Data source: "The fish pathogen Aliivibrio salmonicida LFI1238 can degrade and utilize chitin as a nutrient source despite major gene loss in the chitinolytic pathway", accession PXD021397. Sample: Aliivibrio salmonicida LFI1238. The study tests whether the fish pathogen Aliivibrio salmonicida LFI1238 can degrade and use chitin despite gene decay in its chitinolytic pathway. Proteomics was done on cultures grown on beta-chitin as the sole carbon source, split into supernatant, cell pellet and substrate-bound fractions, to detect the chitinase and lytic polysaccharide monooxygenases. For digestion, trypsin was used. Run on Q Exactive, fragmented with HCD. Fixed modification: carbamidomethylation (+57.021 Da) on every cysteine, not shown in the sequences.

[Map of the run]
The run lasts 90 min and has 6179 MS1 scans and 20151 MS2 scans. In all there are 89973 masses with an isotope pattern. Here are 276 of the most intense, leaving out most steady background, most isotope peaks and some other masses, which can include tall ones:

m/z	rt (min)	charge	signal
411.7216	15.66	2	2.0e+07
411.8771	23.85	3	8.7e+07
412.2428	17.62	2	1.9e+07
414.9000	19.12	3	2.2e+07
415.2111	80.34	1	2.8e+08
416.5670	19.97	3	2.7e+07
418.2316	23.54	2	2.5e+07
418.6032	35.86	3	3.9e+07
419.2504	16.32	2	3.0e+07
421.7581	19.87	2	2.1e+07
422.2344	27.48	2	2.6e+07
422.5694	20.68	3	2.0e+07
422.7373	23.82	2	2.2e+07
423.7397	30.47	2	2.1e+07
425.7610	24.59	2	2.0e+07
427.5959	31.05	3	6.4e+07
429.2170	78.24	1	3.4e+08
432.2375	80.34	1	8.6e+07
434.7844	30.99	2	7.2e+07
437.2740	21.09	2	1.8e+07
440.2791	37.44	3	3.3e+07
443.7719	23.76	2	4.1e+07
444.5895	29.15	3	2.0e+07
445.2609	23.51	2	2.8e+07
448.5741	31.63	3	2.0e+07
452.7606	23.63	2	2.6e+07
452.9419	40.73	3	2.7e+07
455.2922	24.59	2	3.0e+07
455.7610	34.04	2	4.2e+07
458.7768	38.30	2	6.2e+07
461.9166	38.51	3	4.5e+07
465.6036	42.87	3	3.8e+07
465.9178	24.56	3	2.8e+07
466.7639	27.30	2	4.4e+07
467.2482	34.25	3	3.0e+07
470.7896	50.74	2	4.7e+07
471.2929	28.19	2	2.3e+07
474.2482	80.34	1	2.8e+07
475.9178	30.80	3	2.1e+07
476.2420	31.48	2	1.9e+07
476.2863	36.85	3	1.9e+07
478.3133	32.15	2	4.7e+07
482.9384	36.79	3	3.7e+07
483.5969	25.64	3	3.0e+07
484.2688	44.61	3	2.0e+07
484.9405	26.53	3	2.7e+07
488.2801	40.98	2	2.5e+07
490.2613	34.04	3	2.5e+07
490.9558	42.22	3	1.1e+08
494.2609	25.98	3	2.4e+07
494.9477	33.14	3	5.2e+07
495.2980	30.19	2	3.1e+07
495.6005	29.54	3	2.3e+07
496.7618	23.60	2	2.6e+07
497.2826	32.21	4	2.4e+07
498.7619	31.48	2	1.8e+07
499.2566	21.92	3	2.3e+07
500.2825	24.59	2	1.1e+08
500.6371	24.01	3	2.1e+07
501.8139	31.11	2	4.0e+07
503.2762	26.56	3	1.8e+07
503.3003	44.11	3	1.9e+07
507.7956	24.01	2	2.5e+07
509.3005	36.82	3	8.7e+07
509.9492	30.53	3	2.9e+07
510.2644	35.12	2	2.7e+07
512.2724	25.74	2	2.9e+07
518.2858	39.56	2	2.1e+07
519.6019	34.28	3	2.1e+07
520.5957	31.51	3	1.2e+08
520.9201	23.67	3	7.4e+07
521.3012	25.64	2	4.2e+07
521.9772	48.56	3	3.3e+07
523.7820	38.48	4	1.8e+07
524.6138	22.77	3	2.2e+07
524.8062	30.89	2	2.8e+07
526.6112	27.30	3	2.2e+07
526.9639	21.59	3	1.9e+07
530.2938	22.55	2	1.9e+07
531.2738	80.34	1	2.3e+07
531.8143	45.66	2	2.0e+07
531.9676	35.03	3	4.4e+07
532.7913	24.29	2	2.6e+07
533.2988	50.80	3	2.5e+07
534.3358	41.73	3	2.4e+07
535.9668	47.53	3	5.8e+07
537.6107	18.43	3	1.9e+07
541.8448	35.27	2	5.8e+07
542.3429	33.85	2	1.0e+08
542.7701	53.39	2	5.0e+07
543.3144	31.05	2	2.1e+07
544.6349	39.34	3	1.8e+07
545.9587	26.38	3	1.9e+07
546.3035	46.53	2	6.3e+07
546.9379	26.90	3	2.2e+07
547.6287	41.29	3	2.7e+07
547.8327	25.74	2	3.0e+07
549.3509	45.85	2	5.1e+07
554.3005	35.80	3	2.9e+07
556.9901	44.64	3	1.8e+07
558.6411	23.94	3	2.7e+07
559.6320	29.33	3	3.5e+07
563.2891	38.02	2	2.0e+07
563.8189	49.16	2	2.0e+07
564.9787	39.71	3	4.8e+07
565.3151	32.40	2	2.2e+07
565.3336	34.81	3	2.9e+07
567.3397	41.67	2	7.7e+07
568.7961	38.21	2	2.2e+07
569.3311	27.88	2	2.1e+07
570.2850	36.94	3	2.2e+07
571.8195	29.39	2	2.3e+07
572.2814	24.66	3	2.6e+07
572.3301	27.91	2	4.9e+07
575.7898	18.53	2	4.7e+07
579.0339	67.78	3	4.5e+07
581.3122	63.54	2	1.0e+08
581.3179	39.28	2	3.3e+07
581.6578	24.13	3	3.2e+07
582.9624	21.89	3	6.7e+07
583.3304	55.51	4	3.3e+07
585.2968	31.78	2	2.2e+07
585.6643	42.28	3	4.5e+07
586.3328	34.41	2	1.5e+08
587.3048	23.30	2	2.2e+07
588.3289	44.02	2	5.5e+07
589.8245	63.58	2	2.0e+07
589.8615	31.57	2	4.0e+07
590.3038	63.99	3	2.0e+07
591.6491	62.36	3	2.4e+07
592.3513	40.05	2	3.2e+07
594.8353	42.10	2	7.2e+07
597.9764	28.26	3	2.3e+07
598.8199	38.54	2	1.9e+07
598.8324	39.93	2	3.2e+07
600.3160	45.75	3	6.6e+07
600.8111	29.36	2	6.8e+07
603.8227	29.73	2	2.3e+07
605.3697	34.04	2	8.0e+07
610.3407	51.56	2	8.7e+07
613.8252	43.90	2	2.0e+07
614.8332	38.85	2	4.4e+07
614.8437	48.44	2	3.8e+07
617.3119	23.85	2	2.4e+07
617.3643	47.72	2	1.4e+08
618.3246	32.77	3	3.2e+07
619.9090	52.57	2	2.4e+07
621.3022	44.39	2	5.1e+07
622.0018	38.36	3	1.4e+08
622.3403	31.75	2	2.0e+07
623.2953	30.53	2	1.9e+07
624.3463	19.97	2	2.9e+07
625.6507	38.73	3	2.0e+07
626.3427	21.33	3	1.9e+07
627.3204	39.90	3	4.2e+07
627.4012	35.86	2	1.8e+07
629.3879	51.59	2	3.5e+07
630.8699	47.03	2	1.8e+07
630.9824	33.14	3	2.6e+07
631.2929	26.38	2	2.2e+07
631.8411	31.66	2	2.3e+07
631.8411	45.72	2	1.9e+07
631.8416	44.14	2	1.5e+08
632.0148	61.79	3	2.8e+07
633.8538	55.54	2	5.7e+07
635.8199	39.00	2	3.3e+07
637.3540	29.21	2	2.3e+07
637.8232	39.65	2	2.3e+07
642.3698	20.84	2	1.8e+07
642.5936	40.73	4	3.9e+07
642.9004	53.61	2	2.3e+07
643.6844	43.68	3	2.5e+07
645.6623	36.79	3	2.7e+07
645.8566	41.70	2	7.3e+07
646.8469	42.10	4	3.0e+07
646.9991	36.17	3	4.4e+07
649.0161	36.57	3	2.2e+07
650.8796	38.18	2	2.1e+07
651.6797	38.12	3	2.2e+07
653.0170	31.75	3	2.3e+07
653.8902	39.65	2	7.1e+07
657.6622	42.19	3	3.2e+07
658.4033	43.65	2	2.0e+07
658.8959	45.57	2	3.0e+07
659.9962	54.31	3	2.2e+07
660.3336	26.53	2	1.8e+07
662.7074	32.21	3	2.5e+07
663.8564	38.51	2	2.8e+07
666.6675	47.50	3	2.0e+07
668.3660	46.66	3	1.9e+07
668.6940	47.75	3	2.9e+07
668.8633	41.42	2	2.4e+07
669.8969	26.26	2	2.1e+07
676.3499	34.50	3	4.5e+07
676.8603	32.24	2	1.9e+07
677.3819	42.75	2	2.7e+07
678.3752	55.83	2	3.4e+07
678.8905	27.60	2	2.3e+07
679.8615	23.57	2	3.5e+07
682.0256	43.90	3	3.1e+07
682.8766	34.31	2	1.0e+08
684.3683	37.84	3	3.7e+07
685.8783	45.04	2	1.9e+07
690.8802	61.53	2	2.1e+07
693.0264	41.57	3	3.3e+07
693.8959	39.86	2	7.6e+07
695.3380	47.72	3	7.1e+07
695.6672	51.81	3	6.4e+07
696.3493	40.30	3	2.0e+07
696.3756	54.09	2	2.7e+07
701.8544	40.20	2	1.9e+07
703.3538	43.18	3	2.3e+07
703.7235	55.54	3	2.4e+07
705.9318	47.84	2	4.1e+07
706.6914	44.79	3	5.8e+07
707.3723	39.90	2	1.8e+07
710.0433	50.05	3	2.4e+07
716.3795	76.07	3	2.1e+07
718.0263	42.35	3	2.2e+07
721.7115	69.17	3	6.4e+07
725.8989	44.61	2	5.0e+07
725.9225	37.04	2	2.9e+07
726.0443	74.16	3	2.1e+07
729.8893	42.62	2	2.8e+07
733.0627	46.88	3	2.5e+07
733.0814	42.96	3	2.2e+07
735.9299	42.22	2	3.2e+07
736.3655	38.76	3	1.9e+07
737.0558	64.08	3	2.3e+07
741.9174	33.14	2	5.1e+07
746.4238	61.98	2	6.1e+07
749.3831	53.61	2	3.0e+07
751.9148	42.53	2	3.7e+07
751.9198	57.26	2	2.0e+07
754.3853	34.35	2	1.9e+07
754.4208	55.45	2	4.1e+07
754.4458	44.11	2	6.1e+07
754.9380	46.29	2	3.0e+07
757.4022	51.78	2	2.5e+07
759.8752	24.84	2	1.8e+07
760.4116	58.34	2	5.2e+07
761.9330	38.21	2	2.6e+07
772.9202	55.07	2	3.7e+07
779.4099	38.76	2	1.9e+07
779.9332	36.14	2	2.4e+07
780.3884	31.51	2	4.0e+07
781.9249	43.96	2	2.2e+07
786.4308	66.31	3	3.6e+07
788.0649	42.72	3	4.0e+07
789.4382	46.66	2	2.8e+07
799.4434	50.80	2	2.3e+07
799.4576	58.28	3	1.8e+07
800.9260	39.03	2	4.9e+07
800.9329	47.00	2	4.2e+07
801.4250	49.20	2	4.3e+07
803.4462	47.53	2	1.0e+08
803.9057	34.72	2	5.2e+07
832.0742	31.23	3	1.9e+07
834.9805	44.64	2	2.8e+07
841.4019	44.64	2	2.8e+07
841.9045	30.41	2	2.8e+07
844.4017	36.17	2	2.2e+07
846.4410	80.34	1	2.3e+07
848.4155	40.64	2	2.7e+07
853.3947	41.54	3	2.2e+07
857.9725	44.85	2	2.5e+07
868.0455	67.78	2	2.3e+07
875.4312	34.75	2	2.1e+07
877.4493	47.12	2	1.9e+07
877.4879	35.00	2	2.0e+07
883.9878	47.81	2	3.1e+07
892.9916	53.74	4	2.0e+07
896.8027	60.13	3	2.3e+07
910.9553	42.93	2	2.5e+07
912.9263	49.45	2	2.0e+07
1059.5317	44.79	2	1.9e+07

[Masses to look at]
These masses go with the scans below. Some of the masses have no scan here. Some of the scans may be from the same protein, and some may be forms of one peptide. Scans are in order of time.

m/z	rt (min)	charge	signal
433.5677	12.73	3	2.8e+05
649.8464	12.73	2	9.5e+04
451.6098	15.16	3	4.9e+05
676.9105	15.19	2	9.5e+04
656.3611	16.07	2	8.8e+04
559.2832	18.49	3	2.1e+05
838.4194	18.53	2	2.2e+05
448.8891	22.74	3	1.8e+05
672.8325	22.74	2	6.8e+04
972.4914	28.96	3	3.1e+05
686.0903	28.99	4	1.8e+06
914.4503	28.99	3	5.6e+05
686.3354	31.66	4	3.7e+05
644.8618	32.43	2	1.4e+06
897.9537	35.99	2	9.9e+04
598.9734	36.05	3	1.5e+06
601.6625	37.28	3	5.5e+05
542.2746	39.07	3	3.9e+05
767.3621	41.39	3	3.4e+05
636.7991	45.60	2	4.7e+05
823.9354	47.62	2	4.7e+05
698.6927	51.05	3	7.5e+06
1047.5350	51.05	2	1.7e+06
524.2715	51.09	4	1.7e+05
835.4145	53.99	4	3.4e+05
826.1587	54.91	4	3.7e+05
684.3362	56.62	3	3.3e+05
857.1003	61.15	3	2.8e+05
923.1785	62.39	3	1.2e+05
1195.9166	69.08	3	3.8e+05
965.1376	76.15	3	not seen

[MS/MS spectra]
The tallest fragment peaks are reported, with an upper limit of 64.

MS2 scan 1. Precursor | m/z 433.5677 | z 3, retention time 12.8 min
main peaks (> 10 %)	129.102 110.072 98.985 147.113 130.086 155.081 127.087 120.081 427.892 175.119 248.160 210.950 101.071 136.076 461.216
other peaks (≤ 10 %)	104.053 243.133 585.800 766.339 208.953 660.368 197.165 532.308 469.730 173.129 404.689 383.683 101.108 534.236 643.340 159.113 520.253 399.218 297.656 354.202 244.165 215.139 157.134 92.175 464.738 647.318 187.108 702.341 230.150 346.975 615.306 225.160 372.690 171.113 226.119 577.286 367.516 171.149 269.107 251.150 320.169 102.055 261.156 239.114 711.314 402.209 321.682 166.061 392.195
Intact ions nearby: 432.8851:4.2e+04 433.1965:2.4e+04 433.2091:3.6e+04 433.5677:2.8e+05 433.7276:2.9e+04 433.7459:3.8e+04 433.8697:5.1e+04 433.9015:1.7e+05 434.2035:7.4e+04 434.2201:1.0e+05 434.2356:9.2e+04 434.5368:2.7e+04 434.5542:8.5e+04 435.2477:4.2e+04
Suggested sequence: KLEMHQGNLTK (secure, 99%)
Source protein: ATP-dependent protease subunit HslV (hslV, B6EMM0)
Fragment matches:
ion	m/z
y1-H2O+	129.10
imm H	110.07
y1+	147.11
y1-NH3+	130.09
precursor-NH3+++	427.89
y2+	248.16
imm Q	101.07
b8-NH3++	461.22
imm M	104.05
y10++	585.80
y6+	660.37
y5+	532.31
b8++	469.73
a1+	101.11
y6-NH3+	643.34
y9-H2O++	520.25
y7++	399.22
b3-NH3+	354.20
y8++	464.74
y2-H2O+	230.15
b2-NH3+	225.16
y10-NH3++	577.29
b5++	320.17
imm E	102.06
y6-H2O++	321.68

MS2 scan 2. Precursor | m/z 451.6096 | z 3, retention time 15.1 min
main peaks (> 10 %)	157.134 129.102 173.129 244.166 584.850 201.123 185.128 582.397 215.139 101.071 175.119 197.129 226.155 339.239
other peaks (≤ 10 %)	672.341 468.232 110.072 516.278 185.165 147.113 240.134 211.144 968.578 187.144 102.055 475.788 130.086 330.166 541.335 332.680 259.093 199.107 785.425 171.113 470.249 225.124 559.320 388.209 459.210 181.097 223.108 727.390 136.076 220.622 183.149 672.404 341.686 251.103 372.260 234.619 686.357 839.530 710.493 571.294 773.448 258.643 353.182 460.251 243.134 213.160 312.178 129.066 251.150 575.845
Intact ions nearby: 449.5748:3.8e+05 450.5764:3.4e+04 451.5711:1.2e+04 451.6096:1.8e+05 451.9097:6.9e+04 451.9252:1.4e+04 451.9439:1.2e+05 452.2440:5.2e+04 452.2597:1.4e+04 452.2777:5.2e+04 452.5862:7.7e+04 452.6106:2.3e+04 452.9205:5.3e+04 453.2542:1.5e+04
Suggested sequence: AISIEEKPLKPK (secure, 99%)
Source protein: Glucose-1-phosphate thymidylyltransferase (rmlA, B6EPD6)
Fragment matches:
ion	m/z
a2+	157.13
y1-H2O+	129.10
y2+	244.17
y10++	584.85
b2+	185.13
y5+	582.40
y2-H2O+	226.16
int. KPL	339.24
y1+	147.11
y8+	968.58
imm E	102.06
y8-H2O++	475.79
y1-NH3+	130.09
int. SIE	330.17
y9++	541.34
int. SIEE	459.21
y3+	372.26
y7+	839.53
y6+	710.49
y10-H2O++	575.85
Looks chimeric with: RSSHITIVVADR (3+), giving y1+ 175.12, y4+ 460.25, b4+ 468.23, y5+ 559.32, y6+ 672.40, y7+ 773.45

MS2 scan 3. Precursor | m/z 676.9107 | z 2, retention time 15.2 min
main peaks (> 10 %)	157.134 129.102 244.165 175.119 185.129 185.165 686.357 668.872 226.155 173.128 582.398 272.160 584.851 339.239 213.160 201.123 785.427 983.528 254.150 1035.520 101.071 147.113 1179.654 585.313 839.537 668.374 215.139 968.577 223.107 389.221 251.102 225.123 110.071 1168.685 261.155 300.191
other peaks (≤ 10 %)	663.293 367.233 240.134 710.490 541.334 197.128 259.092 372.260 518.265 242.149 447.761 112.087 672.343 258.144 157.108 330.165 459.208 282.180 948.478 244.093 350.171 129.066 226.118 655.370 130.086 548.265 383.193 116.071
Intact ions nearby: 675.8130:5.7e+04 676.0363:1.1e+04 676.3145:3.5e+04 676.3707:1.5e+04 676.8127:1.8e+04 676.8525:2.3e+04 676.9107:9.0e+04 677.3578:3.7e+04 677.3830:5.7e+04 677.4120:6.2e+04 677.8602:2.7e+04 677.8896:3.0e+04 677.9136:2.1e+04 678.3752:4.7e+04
Same neutral mass as scan 2, in a different charge state and at about the same time. Recurring here: that scan's y2+, y3+, y5+, y6+, y7+, y8+, y9++ and y10++.
Suggested sequence: AISIEEKPLKPK (secure, 99%)
Source protein: Glucose-1-phosphate thymidylyltransferase (rmlA, B6EPD6)
Fragment matches:
ion	m/z
a2+	157.13
y1-H2O+	129.10
y2+	244.17
b2+	185.13
y2-H2O+	226.16
y5+	582.40
b3+	272.16
y10++	584.85
int. KPL	339.24
b3-H2O+	254.15
y1+	147.11
y7+	839.54
y8+	968.58
y10+	1168.69
b4-H2O+	367.23
y6+	710.49
y9++	541.33
y3+	372.26
int. SIE	330.17
int. SIEE	459.21
y1-NH3+	130.09

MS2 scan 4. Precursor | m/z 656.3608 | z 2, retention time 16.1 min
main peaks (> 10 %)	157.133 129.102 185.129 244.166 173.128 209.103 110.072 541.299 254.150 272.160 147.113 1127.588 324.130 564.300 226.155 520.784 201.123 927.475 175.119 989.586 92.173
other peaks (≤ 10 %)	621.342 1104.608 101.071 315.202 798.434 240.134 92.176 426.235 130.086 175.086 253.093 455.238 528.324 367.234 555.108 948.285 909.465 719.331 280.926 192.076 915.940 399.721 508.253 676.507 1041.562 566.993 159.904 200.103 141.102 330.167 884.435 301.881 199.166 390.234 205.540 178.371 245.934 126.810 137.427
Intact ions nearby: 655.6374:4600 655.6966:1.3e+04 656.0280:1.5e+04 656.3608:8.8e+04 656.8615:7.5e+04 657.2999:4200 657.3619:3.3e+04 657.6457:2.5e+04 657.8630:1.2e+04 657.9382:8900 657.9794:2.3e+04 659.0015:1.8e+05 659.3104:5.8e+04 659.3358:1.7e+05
Suggested sequence: AISIEEKPEAPK (secure, 99%)
Source protein: a variant or close relative of Glucose-1-phosphate thymidylyltransferase (rmlA, B6EPD6)
Fragment matches:
ion	m/z
a2+	157.13
y1-H2O+	129.10
b2+	185.13
y2+	244.17
int. IS-CO	173.13
y5+	541.30
b3-H2O+	254.15
b3+	272.16
y1+	147.11
y10+	1127.59
y10++	564.30
y2-H2O+	226.16
y9++	520.78
int. IS	201.12
y8+	927.48
y3+	315.20
y7+	798.43
y4-H2O+	426.24
y1-NH3+	130.09
y8-H2O++	455.24
b4-H2O+	367.23
y8-H2O+	909.47
y7++	399.72
int. SIE	330.17

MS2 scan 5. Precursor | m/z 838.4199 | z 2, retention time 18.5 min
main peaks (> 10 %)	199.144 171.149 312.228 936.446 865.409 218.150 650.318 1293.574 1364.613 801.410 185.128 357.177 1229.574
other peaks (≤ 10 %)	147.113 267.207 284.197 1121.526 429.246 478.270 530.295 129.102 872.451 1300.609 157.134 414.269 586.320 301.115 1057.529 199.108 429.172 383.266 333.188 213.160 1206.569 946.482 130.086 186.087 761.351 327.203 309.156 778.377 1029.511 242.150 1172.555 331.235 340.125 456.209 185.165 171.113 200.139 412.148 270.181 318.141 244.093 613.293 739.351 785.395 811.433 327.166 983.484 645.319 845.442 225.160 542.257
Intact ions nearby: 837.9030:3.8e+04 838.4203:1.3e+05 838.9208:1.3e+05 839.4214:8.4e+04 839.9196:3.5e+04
Suggested sequence: VVIAGDGQASQGDM[Oxidation]IAK (secure, 99%)
Source protein: ATP-dependent protease subunit HslV (hslV, B6EMM0)
Fragment matches:
ion	m/z
b2+	199.14
a2+	171.15
b3+	312.23
y9+	936.45
y8+	865.41
y2+	218.15
y6+	650.32
y13+	1293.57
y14+	1364.61
y8-CH4SO+	801.41
int. IA	185.13
int. IAGD	357.18
y13-CH4SO+	1229.57
y1+	147.11
int. VIA	284.20
y11+	1121.53
y4+	478.27
y1-H2O+	129.10
y9-CH4SO+	872.45
y14-CH4SO+	1300.61
int. IA-CO	157.13
y4-CH4SO+	414.27
y6-CH4SO+	586.32
int. DGQ	301.12
y11-CH4SO+	1057.53
b4+	383.27
int. VI	213.16
y1-NH3+	130.09
int. GQ	186.09
y7-NH3+	761.35
y7+	778.38
int. IAG	242.15
y12-CH4SO+	1172.56
y3+	331.24
int. VI-CO	185.17
y2-H2O+	200.14
int. AGD	244.09
y15++	739.35
b9+	811.43

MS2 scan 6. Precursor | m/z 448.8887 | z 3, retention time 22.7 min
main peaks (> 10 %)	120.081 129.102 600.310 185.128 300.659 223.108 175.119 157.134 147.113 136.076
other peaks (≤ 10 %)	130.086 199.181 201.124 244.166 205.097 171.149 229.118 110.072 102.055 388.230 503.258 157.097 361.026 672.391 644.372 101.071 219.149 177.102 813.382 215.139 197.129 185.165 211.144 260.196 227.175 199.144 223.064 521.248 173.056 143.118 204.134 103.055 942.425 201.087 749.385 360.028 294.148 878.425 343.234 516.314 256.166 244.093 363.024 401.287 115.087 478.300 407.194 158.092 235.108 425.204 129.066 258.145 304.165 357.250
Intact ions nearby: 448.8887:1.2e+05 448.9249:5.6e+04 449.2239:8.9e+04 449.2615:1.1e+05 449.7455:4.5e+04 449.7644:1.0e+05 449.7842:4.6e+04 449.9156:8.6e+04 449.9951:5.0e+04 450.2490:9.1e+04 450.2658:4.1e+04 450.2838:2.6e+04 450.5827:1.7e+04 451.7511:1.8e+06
Suggested sequence: FGVVEFDEKM[Oxidation]K (secure, 99%)
Source protein: Glucose-1-phosphate thymidylyltransferase (rmlA, B6EPD6)
Fragment matches:
ion	m/z
imm F	120.08
y1-H2O+	129.10
y1+	147.11
y1-NH3+	130.09
b2+	205.10
imm E	102.06
a2+	177.10
y6+	813.38
y8++	521.25
y7+	942.43
y6-CH4SO+	749.39
y2+	294.15
y7-CH4SO+	878.43
int. GVV	256.17
y6++	407.19
b3+	304.17

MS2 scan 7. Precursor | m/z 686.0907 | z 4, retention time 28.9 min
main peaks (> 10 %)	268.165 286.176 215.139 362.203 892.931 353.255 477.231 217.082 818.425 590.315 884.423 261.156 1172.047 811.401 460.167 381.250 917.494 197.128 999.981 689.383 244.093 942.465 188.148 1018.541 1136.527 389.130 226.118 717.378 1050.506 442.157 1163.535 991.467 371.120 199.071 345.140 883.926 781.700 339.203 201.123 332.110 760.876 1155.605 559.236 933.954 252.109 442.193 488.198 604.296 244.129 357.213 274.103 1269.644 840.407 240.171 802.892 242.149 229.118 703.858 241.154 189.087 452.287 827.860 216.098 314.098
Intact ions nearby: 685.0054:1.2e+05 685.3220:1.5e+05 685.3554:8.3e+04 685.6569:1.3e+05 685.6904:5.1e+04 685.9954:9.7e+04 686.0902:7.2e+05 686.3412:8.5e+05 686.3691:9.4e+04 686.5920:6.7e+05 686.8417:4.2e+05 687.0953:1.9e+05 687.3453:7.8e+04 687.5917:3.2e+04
Suggested sequence: ALTIAGDTDVYTNHNHTVEVLDTNK (secure, 99%)
Source protein: ATP-dependent protease subunit HslV (hslV, B6EMM0)
Fragment matches:
ion	m/z
b3-H2O+	268.17
b3+	286.18
int. LT	215.14
y3+	362.20
y15++	892.93
y4+	477.23
int. DT	217.08
y7+	818.43
y5+	590.32
y15-NH3++	884.42
y2+	261.16
y21++	1172.05
y14++	811.40
b4-H2O+	381.25
y8+	917.49
int. LT-H2O	197.13
y17++	999.98
y6+	689.38
int. AGD	244.09
y16++	942.47
y9+	1018.54
y20++	1136.53
int. GDTD	389.13
y18++	1050.51
y21-NH3++	1163.54
y17-NH3++	991.47
int. DT-H2O	199.07
int. AGDT	345.14
y15-H2O++	883.93
y21+++	781.70
int. TV	201.12
int. DTD	332.11
y13++	760.88
y10+	1155.61
y16-NH3++	933.95
int. NH	252.11
y2-NH3+	244.13
int. GDT	274.10
y11+	1269.64
b9-H2O+	840.41
y14-NH3++	802.89
int. IAG	242.15
int. VE	229.12
y12++	703.86
int. DT-CO	189.09
b5-H2O+	452.29
int. TN	216.10
int. DTD-H2O	314.10

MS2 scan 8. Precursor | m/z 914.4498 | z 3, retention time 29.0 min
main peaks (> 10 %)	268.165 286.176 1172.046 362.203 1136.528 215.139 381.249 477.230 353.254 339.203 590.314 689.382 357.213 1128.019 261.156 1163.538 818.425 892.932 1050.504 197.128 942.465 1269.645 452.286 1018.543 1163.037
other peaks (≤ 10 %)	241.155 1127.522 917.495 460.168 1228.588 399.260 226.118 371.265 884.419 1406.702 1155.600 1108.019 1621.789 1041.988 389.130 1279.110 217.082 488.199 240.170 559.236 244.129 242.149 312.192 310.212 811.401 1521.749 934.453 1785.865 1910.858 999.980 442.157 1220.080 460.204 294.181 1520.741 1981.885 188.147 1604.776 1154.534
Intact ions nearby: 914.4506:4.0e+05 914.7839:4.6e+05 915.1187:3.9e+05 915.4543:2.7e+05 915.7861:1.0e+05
Same neutral mass as scan 7, in a different charge state and at about the same time. Shared peaks include scan 7's y11+, y14++, y15++, y16++, y17++, y18++, y20++ and y21++.
Suggested sequence: ALTIAGDTDVYTNHNHTVEVLDTNK (secure, 99%)
Source protein: ATP-dependent protease subunit HslV (hslV, B6EMM0)
Fragment matches:
ion	m/z
b3-H2O+	268.17
b3+	286.18
y21++	1172.05
y3+	362.20
y20++	1136.53
int. LT	215.14
b4-H2O+	381.25
y4+	477.23
y5+	590.31
y6+	689.38
y20-NH3++	1128.02
y2+	261.16
y21-NH3++	1163.54
y7+	818.43
y15++	892.93
y18++	1050.50
int. LT-H2O	197.13
y16++	942.47
y11+	1269.65
b5-H2O+	452.29
y9+	1018.54
y21-H2O++	1163.04
y20-H2O++	1127.52
y8+	917.50
y22++	1228.59
b4+	399.26
a4+	371.27
y15-NH3++	884.42
y12+	1406.70
y10+	1155.60
y19++	1108.02
y14+	1621.79
y18-NH3++	1041.99
int. GDTD	389.13
y23++	1279.11
int. DT	217.08
y2-NH3+	244.13
int. IAG	242.15
y14++	811.40
y13+ iso1	1521.75
y17++	999.98
y22-NH3++	1220.08
y4-NH3+	460.20
y13+	1520.74
y14-NH3+	1604.78

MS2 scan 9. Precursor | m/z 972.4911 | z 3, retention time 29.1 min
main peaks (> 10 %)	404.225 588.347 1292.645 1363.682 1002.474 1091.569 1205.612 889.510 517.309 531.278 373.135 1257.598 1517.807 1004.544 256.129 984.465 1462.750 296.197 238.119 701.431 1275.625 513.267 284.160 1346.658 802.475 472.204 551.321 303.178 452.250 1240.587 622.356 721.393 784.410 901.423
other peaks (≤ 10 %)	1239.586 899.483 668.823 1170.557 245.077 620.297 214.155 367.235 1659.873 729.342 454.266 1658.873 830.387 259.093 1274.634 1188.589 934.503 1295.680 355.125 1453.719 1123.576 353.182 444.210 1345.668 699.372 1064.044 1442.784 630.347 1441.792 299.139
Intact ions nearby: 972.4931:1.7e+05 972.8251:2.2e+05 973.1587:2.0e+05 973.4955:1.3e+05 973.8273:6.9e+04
Suggested sequence: no confident match

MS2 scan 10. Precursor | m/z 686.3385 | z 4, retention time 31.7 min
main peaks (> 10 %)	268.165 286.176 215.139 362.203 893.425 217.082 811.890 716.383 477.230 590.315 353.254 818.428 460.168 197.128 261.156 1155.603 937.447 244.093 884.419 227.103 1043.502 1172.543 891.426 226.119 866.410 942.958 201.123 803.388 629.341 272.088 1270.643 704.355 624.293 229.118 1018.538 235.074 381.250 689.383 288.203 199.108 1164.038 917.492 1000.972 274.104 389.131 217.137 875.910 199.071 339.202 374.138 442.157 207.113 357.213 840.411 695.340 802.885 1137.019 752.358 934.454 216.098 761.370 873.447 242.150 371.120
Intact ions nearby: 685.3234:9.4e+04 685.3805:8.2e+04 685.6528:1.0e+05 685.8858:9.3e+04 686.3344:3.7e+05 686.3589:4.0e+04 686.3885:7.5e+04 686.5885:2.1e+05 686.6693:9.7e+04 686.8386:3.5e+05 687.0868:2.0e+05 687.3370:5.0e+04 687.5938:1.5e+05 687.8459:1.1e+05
Compared with scan 7, the neutral mass is about 0.99 Da heavier. Recurring here: that scan's y3+, y4+, y5+, y6+, y7+, y8+, y9+ and y10+. Shifted by that mass, divided by the ion's charge: scan 7's y12++ to 704.36, y13++ to 761.37, y14++ to 811.89, y15++ to 893.43, y16++ to 942.96.
Suggested sequence: ALTIAGDTDVYTNHN[Deamidated]HTVEVLDTNK (favoured, 80%) or ALTIAGDTDVYTN[Deamidated]HNHTVEVLDTNK (outside chance, 15%)
Source protein: ATP-dependent protease subunit HslV (hslV, B6EMM0)
Fragment matches (first sequence):
ion	m/z
b3-H2O+	268.17
b3+	286.18
int. LT	215.14
y3+	362.20
y15++	893.43
int. DT	217.08
y14++	811.89
y4+	477.23
y5+	590.32
y7+	818.43
int. LT-H2O	197.13
y2+	261.16
y10+	1155.60
int. AGD	244.09
y15-H2O++	884.42
y21++	1172.54
y16++	942.96
int. TV	201.12
y14-H2O++ iso1	803.39
y12++	704.36
int. VE	229.12
y9+	1018.54
b4-H2O+	381.25
y6+	689.38
y8+	917.49
int. GDT	274.10
int. GDTD	389.13
int. DT-H2O	199.07
b9-H2O+	840.41
y12-H2O++	695.34
y14-H2O++	802.89
y20++	1137.02
y13-H2O++	752.36
y16-NH3++	934.45
int. TN	216.10
y13++	761.37
int. IAG	242.15

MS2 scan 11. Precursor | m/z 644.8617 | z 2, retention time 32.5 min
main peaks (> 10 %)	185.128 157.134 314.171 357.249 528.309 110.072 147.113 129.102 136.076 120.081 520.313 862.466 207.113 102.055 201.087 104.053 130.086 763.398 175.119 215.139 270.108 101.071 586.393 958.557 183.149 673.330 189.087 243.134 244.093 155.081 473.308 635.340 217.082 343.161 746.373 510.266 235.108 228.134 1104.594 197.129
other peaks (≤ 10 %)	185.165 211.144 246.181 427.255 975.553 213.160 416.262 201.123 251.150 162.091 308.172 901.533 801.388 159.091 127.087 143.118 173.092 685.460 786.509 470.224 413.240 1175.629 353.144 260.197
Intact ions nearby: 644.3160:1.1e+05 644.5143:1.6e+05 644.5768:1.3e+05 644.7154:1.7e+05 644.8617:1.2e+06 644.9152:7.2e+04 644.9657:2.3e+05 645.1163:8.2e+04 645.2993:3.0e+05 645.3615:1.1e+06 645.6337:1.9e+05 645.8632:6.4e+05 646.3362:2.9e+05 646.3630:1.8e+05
Suggested sequence: IAELVQDYPIK (secure, 99%)
Source protein: Amidotransferase (VSAL_I2392, B6EJU5)
Fragment matches:
ion	m/z
b2+	185.13
a2+	157.13
b3+	314.17
y3+	357.25
y1+	147.11
y1-H2O+	129.10
imm Y	136.08
y4+	520.31
y7+	862.47
imm E	102.06
int. AE	201.09
y1-NH3+	130.09
y6+	763.40
int. EL-CO	215.14
imm Q	101.07
int. PI-CO	183.15
int. EL	243.13
int. QD	244.09
y5+	635.34
int. VQD	343.16
y6-NH3+	746.37
int. VQ	228.13
y9+	1104.59
int. LV-CO	185.17
int. PI	211.14
b4+	427.26
y8+	975.55
int. LV	213.16
int. AE-CO	173.09
int. AELV	413.24
y10+	1175.63
y2+	260.20
Looks chimeric with: FSPGDTVIVQVK (2+), giving b2+ 235.11, y2+ 246.18, y4+ 473.31, y5+ 586.39, y6+ 685.46, y7+ 786.51, y8+ 901.53, y9+ 958.56

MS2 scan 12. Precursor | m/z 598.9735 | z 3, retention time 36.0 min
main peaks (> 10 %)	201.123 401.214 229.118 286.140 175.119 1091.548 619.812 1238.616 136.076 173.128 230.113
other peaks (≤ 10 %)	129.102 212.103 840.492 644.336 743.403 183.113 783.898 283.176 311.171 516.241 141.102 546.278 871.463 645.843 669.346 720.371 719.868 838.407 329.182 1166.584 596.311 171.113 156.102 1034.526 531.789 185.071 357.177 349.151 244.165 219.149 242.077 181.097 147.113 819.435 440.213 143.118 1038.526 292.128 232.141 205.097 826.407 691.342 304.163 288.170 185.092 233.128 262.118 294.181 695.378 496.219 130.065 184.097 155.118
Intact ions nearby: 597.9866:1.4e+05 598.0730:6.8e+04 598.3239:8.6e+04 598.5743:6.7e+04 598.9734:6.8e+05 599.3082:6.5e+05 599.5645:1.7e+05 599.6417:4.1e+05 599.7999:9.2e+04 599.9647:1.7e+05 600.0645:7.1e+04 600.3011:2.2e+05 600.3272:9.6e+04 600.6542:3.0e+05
Suggested sequence: DLGATVFGYQVKDPER (secure, 99%)
Source protein: Glucose-1-phosphate thymidylyltransferase (rmlA, B6EPD6)
Fragment matches:
ion	m/z
a2+	201.12
y3+	401.21
b2+	229.12
b3+	286.14
y1+	175.12
y9+	1091.55
y10++	619.81
y10+	1238.62
imm Y	136.08
int. GAT	230.11
int. GAT-H2O	212.10
y5+	644.34
y6+	743.40
y14++	783.90
y4+	516.24
y9++	546.28
y7+	871.46
y11++	669.35
y12++ iso1	720.37
y12++	719.87
a4+	329.18
int. LG	171.11
y8+	1034.53
b4+	357.18
int. GYQ	349.15
b5-H2O+	440.21
int. LG-CO	143.12
int. YQ	292.13
int. FG	205.10
y2+	304.16
int. FGYQ	496.22

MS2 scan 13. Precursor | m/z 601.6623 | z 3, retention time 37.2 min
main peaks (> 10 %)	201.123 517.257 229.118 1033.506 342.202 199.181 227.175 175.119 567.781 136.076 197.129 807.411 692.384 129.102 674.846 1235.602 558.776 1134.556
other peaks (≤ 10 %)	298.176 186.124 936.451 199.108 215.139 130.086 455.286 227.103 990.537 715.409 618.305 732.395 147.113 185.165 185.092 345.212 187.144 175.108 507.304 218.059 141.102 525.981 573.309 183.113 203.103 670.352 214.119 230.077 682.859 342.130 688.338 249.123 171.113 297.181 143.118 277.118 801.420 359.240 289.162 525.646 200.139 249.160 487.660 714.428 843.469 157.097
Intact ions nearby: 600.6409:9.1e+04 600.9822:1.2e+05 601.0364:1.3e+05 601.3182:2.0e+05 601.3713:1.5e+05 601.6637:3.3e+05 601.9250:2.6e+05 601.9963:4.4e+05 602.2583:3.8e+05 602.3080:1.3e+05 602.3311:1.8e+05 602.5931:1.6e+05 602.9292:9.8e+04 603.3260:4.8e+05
Suggested sequence: DILIITTPEDNAGFKR (secure, 99%)
Source protein: Glucose-1-phosphate thymidylyltransferase (rmlA, B6EPD6)
Fragment matches:
ion	m/z
a2+	201.12
y9++	517.26
b2+	229.12
y9+	1033.51
b3+	342.20
int. IL-CO	199.18
int. IL	227.18
y1+	175.12
y10++	567.78
int. IT-H2O	197.13
y7+	807.41
y6+	692.38
y12++	674.85
y11+	1235.60
y10-H2O++	558.78
y10+	1134.56
y8+	936.45
int. TP	199.11
int. IT	215.14
b4+	455.29
int. PE	227.10
y11++	618.31
int. TT-H2O	185.09
int. IT-CO	187.14
int. TT-CO	175.11
y4+	507.30
int. TT	203.10
int. DN	230.08
int. PED	342.13
int. TP-CO	171.11

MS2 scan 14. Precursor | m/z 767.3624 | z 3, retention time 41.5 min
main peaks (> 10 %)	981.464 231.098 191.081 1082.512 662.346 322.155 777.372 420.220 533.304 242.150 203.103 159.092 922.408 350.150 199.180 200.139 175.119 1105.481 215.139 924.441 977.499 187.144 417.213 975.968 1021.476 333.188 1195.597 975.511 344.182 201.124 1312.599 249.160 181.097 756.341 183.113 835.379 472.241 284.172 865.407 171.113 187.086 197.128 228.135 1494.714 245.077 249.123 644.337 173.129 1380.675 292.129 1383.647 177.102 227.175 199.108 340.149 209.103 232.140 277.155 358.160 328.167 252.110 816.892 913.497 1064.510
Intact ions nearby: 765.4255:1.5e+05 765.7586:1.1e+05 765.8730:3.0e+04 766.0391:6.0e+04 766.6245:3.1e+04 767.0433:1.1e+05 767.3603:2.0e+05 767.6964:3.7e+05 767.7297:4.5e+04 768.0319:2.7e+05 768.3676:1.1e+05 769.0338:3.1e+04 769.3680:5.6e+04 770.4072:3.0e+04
Suggested sequence: YWTFAHNGQLTGFDELSTGR (secure, 99%)
Source protein: Amidotransferase (VSAL_I2392, B6EJU5)
Fragment matches:
ion	m/z
y9+	981.46
y10+	1082.51
y6+	662.35
a2+	322.16
y7+	777.37
y4+	420.22
y5+	533.30
int. QL	242.15
imm W	159.09
b2+	350.15
y1+	175.12
b9+	1105.48
int. LT	215.14
y8+	924.44
int. LT-CO	187.14
y18++	975.97
y3+	333.19
y11+	1195.60
int. LS	201.12
int. LS-H2O	183.11
int. LT-H2O	197.13
y14+	1494.71
int. DE	245.08
int. TF	249.12
y6-H2O+	644.34
int. LS-CO	173.13
y13+	1380.68
int. DEL-H2O	340.15
int. AH	209.10
y2+	232.14
int. DEL	358.16
int. HN	252.11
y10-H2O+	1064.51
Looks chimeric with: TELQVPTFAYQVSGEYAMHK (3+), giving b2+ 231.10, y2+ 284.17, b3+ 344.18, b4+ 472.24, y7+ 835.38, y8+ 922.41, y9+ 1021.48, y11+ 1312.60

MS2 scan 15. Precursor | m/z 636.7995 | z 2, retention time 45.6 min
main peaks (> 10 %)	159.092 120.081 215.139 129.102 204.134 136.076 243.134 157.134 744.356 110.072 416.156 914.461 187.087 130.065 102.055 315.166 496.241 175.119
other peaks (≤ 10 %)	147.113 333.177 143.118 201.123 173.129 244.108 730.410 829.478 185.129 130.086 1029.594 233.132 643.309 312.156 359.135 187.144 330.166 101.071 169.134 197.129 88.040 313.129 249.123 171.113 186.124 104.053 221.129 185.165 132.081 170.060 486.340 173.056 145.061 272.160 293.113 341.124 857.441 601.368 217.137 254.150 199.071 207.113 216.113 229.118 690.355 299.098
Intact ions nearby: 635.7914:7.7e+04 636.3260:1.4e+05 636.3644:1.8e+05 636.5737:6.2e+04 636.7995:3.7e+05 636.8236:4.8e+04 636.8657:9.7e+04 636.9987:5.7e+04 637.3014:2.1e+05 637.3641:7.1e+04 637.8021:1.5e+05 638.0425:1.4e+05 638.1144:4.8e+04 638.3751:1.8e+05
Suggested sequence: DGWGITFYEGK (secure, 99%)
Source protein: Amidotransferase (VSAL_I2392, B6EJU5)
Fragment matches:
ion	m/z
imm W	159.09
imm F	120.08
int. IT	215.14
y1-H2O+	129.10
y2+	204.13
imm Y	136.08
y6+	744.36
b4+	416.16
y8+	914.46
imm E	102.06
y3-H2O+	315.17
y4+	496.24
y1+	147.11
y3+	333.18
int. GI-CO	143.12
int. GW	244.11
y1-NH3+	130.09
y5+	643.31
b3+	359.14
int. IT-CO	187.14
int. IT-H2O	197.13
a1+	88.04
int. TF	249.12
int. GI	171.11
y2-H2O+	186.12
int. TF-CO	221.13
b2+	173.06
a2+	145.06
int. GIT	272.16
int. YE	293.11
b3-H2O+	341.12
y7+	857.44
int. GIT-H2O	254.15
int. GW-CO	216.11
Looks chimeric with: LESLVEDLVVR (2+), giving y1+ 175.12, b2+ 243.13, b3+ 330.17, y4+ 486.34, y5+ 601.37, y6+ 730.41, y7+ 829.48, y9+ 1029.59

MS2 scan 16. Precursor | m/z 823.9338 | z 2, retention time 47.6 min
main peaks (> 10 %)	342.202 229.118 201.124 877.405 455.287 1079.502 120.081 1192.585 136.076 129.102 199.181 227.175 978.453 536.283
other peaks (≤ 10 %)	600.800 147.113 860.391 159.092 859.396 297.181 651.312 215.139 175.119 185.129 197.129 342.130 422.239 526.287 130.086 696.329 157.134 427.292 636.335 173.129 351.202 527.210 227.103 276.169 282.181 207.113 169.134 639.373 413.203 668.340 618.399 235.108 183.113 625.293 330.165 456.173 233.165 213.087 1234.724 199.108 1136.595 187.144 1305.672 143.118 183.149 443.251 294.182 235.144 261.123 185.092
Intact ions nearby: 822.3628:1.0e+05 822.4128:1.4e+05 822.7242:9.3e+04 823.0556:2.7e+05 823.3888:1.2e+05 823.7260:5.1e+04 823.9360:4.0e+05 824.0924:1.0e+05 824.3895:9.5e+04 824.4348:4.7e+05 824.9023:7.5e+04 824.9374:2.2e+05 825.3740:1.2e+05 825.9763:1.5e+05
Against scan 13, this peptide measures about 156.11 Da lighter. Shared peaks include scan 13's b2+, b3+ and b4+. Moved by the same mass: that scan's y6+ to 536.28 (y5+ here), y7+ to 651.31 (y6+ here), y9+ to 877.41 (y8+ here), y10+ to 978.45 (y9+ here), y11+ to 1079.50 (y10+ here).
Suggested sequence: DILIITTPEDNAGFK (secure, 99%)
Source protein: Glucose-1-phosphate thymidylyltransferase (rmlA, B6EPD6)
Fragment matches:
ion	m/z
b3+	342.20
b2+	229.12
a2+	201.12
y8+	877.41
b4+	455.29
y10+	1079.50
imm F	120.08
y11+	1192.59
y1-H2O+	129.10
int. IL-CO	199.18
int. IL	227.18
y9+	978.45
y5+	536.28
y1+	147.11
y8-H2O+	859.40
y6+	651.31
int. IT	215.14
int. IT-H2O	197.13
int. PED	342.13
y4+	422.24
y1-NH3+	130.09
a4+	427.29
y3+	351.20
int. PEDNA	527.21
int. PE	227.10
y2-H2O+	276.17
int. PEDN	456.17
int. TP	199.11
int. IT-CO	187.14
y12+	1305.67
y2+	294.18

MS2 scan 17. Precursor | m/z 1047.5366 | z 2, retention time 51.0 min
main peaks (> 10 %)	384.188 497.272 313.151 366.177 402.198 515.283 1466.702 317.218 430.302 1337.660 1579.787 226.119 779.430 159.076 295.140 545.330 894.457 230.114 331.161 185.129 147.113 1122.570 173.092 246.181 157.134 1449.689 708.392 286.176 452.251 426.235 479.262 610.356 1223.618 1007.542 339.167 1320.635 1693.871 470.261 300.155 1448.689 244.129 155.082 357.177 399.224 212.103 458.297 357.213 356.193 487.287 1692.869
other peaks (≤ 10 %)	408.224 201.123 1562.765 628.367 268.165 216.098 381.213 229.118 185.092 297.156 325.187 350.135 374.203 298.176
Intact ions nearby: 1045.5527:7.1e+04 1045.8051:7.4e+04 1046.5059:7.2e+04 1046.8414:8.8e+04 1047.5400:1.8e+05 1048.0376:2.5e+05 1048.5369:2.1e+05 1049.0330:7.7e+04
Suggested sequence: SAATALLENTDLDAYDIAVK (secure, 99%)
Source protein: ATP-dependent protease subunit HslV (hslV, B6EMM0)
Fragment matches:
ion	m/z
b5-H2O+	384.19
b6-H2O+	497.27
b4-H2O+	313.15
b5+	402.20
b6+	515.28
y13+	1466.70
y3+	317.22
y4+	430.30
y12+	1337.66
y14+	1579.79
int. AAT-H2O	226.12
y7+	779.43
b2+	159.08
y5+	545.33
y8+	894.46
b3+	230.11
b4+	331.16
int. AL	185.13
y1+	147.11
y10+	1122.57
int. AT	173.09
y2+	246.18
int. AL-CO	157.13
y13-H2O+ iso1	1449.69
y6+	708.39
int. TAL	286.18
b7-H2O+	610.36
y11+	1223.62
y9+	1007.54
int. LEN-H2O	339.17
y12-NH3+	1320.64
y15+ iso1	1693.87
int. LLEN	470.26
int. LDA	300.16
y13-H2O+	1448.69
int. AAT	244.13
int. AT-H2O	155.08
int. LEN	357.18
int. DIAV	399.22
b3-H2O+	212.10
int. ATAL	357.21
a6+	487.29
y15+	1692.87
int. DL-CO	201.12
y14-NH3+	1562.77
b7+	628.37
int. TAL-H2O	268.17
int. NT	216.10
int. DL	229.12
int. DAY	350.14
a5+	374.20

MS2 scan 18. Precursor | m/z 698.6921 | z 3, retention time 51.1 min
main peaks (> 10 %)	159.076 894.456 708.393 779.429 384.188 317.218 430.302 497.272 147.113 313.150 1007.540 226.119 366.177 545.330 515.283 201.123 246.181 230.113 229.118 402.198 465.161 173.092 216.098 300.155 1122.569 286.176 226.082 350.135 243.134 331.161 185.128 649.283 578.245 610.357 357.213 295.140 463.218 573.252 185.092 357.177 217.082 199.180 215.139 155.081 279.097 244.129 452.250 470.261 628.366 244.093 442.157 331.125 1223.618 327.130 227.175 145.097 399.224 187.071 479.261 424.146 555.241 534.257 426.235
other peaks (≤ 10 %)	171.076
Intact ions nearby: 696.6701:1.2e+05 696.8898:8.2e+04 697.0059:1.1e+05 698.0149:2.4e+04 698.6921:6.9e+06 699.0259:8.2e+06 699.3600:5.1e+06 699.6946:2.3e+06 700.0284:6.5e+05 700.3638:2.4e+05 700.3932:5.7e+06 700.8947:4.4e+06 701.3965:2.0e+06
Same neutral mass as scan 17, in a different charge state and at about the same time. Recurring here: that scan's y4+, y5+, y6+, y7+, y8+, y9+, y10+ and y11+.
Suggested sequence: SAATALLENTDLDAYDIAVK (secure, 99%)
Source protein: ATP-dependent protease subunit HslV (hslV, B6EMM0)
Fragment matches:
ion	m/z
b2+	159.08
y8+	894.46
y6+	708.39
y7+	779.43
b5-H2O+	384.19
y3+	317.22
y4+	430.30
b6-H2O+	497.27
y1+	147.11
b4-H2O+	313.15
y9+	1007.54
int. AAT-H2O	226.12
y5+	545.33
b6+	515.28
int. DL-CO	201.12
y2+	246.18
b3+	230.11
int. DL	229.12
b5+	402.20
int. DAYD	465.16
int. AT	173.09
int. NT	216.10
int. LDA	300.16
y10+	1122.57
int. TAL	286.18
int. EN-H2O	226.08
int. DAY	350.14
int. LE	243.13
b4+	331.16
int. AL	185.13
b7-H2O+	610.36
int. ATAL	357.21
int. LDAY	463.22
int. LEN	357.18
int. TD	217.08
int. LL-CO	199.18
int. LE-CO	215.14
int. AT-H2O	155.08
int. YD	279.10
int. AAT	244.13
int. LLEN	470.26
b7+	628.37
int. EN	244.09
int. NTD	331.13
y11+	1223.62
int. LL	227.18
int. AT-CO	145.10
int. DIAV	399.22
int. DA	187.07

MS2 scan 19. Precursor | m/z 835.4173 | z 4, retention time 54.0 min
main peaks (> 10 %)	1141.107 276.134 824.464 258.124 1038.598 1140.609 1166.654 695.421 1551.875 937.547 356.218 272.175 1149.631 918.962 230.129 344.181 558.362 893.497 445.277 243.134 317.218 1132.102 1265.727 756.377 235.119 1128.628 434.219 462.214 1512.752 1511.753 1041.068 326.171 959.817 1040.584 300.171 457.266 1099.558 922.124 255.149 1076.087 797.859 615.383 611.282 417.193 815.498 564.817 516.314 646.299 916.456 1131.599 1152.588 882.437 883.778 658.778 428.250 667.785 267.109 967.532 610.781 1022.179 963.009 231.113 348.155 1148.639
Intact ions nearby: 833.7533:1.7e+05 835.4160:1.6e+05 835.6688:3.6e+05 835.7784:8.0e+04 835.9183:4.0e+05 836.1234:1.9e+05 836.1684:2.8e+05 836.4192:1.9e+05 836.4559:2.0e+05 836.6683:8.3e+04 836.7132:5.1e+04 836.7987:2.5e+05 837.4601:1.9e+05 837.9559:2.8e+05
Suggested sequence: GFAWLDTGTHESLHEASSFVQTIEHIQGLK (probable, 90%)
Source protein: Glucose-1-phosphate thymidylyltransferase (rmlA, B6EPD6)
Fragment matches:
ion	m/z
b3+	276.13
y7+	824.46
b3-H2O+	258.12
y9+	1038.60
y10+	1166.65
y6+	695.42
y8+	937.55
y10-NH3+	1149.63
int. TIE	344.18
y5+	558.36
y4+	445.28
y3+	317.22
y11+	1265.73
a4+	434.22
b4+	462.21
int. TIE-H2O	326.17
y26+++	959.82
y25+++	922.12
y24+++	883.78
y4-NH3+	428.25
y10-H2O+	1148.64
Looks chimeric with: IIEAFFPHPVLNPSESLVNAIAK (3+), giving b3+ 356.22, y5+ 516.31, y6+ 615.38, y8+ 815.50, y11+ 1128.63, y15+ 1551.88

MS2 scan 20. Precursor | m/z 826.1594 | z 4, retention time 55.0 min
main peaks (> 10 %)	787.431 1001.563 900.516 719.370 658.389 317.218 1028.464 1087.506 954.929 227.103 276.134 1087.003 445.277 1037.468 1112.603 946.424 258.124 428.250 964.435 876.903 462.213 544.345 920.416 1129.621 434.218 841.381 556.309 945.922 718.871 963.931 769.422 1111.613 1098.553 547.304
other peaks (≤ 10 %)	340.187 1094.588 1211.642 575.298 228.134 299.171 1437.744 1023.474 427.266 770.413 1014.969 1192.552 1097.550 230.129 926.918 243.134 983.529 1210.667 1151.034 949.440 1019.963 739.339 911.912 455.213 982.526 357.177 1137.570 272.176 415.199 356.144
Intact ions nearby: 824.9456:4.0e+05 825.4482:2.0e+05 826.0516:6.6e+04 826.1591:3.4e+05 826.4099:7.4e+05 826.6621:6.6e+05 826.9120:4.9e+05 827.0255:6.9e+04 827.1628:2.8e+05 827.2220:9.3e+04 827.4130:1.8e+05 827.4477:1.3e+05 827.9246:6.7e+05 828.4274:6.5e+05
Suggested sequence: GFAWLDTGTHESLHEASSFVQTIENVQGLK (secure, 99%)
Source protein: a variant or close relative of Glucose-1-phosphate thymidylyltransferase (rmlA, B6EPD6)
Fragment matches:
ion	m/z
y7+	787.43
y9+	1001.56
y8+	900.52
y6+	658.39
y3+	317.22
b19-H2O++	1028.46
b20++ iso1	1087.51
b18-H2O++	954.93
b3+	276.13
b20++	1087.00
y4+	445.28
b19++	1037.47
y10-NH3+	1112.60
b3-H2O+	258.12
y4-NH3+	428.25
b18++ iso1	964.44
b16++	876.90
b4+	462.21
y5+	544.35
b17++	920.42
y10+	1129.62
a4+	434.22
b15++	841.38
y10-H2O++	556.31
b18++	963.93
y7-H2O+	769.42
y10-H2O+	1111.61
a5+	547.30
b5+	575.30
int. VQ	228.13
int. QGL	299.17
y4-H2O+	427.27
b22-H2O++	1192.55
int. IE	243.13
b21++	1151.03
b9+	949.44
int. IEN	357.18
int. WLD	415.20

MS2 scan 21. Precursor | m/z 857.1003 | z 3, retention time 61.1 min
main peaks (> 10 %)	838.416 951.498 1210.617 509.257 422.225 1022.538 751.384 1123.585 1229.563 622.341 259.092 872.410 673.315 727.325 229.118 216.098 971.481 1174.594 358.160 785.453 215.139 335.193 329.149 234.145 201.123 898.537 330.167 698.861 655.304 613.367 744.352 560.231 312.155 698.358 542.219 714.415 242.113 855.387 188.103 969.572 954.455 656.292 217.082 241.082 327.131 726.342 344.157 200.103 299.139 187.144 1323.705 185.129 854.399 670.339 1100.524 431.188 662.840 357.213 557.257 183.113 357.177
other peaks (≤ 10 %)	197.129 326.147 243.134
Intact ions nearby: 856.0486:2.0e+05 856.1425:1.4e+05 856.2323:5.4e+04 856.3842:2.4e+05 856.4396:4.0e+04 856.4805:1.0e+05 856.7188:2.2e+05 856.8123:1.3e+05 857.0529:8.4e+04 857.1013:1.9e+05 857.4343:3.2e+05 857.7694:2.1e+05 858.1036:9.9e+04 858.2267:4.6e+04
Suggested sequence: not identified

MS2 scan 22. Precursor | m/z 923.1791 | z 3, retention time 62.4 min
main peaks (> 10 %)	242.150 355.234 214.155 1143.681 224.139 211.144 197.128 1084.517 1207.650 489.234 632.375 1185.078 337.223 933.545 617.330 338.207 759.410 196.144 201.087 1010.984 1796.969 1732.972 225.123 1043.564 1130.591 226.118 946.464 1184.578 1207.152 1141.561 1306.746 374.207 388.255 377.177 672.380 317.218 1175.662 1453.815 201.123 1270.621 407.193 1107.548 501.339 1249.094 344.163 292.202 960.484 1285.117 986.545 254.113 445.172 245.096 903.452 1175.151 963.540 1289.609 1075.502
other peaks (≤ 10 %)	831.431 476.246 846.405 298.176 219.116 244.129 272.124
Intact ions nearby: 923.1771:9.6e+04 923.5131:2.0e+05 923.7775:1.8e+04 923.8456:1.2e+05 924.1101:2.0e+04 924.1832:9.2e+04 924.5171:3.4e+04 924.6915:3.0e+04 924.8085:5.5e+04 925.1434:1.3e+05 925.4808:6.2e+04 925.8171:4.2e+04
Suggested sequence: QLLPIYDKPM[Oxidation]VFYPISTLMLAGIK (probable, 90%)
Source protein: Glucose-1-phosphate thymidylyltransferase (rmlA, B6EPD6)
Fragment matches:
ion	m/z
b2+	242.15
b3+	355.23
a2+	214.16
y11+	1143.68
b2-H2O+	224.14
int. LP	211.14
y21++ iso1	1207.65
int. PIYD	489.23
y6+	632.38
b3-H2O+	337.22
y9+	933.55
int. PIYDK	617.33
b3-NH3+	338.21
y16+	1796.97
y16-CH4SO+	1732.97
b2-NH3+	225.12
y21++	1207.15
y12+	1306.75
int. PIY	374.21
y4+	388.26
y3+	317.22
y21-CH4SO++ iso1	1175.66
y13+	1453.82
int. IS	201.12
int. YDK	407.19
y5+	501.34
int. PM[Oxidation]V	344.16
int. PM[Oxidation]	245.10
y21-CH4SO++	1175.15
int. PIS	298.18
int. DK	244.13

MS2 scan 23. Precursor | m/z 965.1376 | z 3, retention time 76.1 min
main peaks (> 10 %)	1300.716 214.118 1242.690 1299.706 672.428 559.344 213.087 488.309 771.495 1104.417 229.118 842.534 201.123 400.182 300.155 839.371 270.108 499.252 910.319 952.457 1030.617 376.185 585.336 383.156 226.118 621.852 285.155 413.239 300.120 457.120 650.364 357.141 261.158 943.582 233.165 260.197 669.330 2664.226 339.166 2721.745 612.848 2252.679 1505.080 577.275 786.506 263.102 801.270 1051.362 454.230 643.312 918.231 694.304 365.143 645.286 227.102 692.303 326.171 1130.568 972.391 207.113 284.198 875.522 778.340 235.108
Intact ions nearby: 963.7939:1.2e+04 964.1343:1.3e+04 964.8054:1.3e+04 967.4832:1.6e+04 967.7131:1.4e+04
Suggested sequence: LYNDSVLVGFAGSTADAFILFDLCER (uncertain, 60%)
Source protein: ATP-dependent protease subunit HslV (hslV, B6EMM0), if the peptide is right
Fragment matches:
ion	m/z
y6+	839.37
y7+	952.46
y4+	577.28
y5+	692.30

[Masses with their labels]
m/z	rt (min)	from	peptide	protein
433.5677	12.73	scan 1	KLEMHQGNLTK	hslV
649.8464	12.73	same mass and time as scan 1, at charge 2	KLEMHQGNLTK	hslV
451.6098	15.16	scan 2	AISIEEKPLKPK	rmlA
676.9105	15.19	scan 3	AISIEEKPLKPK	rmlA
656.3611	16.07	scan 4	AISIEEKPEAPK	a variant or close relative of rmlA
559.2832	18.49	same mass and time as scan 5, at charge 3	VVIAGDGQASQGDM[Oxidation]IAK	hslV
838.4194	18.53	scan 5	VVIAGDGQASQGDM[Oxidation]IAK	hslV
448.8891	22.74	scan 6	FGVVEFDEKM[Oxidation]K	rmlA
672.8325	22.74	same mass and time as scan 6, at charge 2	FGVVEFDEKM[Oxidation]K	rmlA
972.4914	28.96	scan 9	no label	-
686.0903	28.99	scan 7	ALTIAGDTDVYTNHNHTVEVLDTNK	hslV
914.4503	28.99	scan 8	ALTIAGDTDVYTNHNHTVEVLDTNK	hslV
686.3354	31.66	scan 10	ALTIAGDTDVYTNHN[Deamidated]HTVEVLDTNK (site uncertain)	hslV
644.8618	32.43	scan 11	IAELVQDYPIK	Amidotransferase (B6EJU5)
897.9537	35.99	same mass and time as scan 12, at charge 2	DLGATVFGYQVKDPER	rmlA
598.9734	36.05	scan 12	DLGATVFGYQVKDPER	rmlA
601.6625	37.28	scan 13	DILIITTPEDNAGFKR	rmlA
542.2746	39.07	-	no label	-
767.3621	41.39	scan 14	YWTFAHNGQLTGFDELSTGR	Amidotransferase (B6EJU5)
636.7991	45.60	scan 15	DGWGITFYEGK	Amidotransferase (B6EJU5)
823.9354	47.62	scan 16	DILIITTPEDNAGFK	rmlA
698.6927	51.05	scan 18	SAATALLENTDLDAYDIAVK	hslV
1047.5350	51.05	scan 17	SAATALLENTDLDAYDIAVK	hslV
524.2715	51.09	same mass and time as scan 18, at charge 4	SAATALLENTDLDAYDIAVK	hslV
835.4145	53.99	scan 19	GFAWLDTGTHESLHEASSFVQTIEHIQGLK	rmlA
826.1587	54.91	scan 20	GFAWLDTGTHESLHEASSFVQTIENVQGLK	a variant or close relative of rmlA
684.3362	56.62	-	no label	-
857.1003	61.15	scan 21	no label	-
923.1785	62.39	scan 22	QLLPIYDKPM[Oxidation]VFYPISTLMLAGIK	rmlA
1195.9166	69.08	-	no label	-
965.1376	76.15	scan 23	LYNDSVLVGFAGSTADAFILFDLCER (uncertain)	hslV, if the peptide is right

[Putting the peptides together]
- Scans 1, 5, 7, 8, 10, 17 and 18: 4 peptides of ATP-dependent protease subunit HslV (hslV, B6EMM0). These scans cover residues 13-29, 64-74 and 132-176 of its 176 residues. Scan 23 may belong here too.
- Scans 2, 3, 4, 6, 12, 13, 16, 19, 20 and 22: 9 peptides of Glucose-1-phosphate thymidylyltransferase (rmlA, B6EPD6) or of its close relatives.
- Scans 11, 14 and 15: 3 peptides of Amidotransferase (VSAL_I2392, B6EJU5). These scans cover residues 34-44, 60-70 and 102-121 of its 275 residues.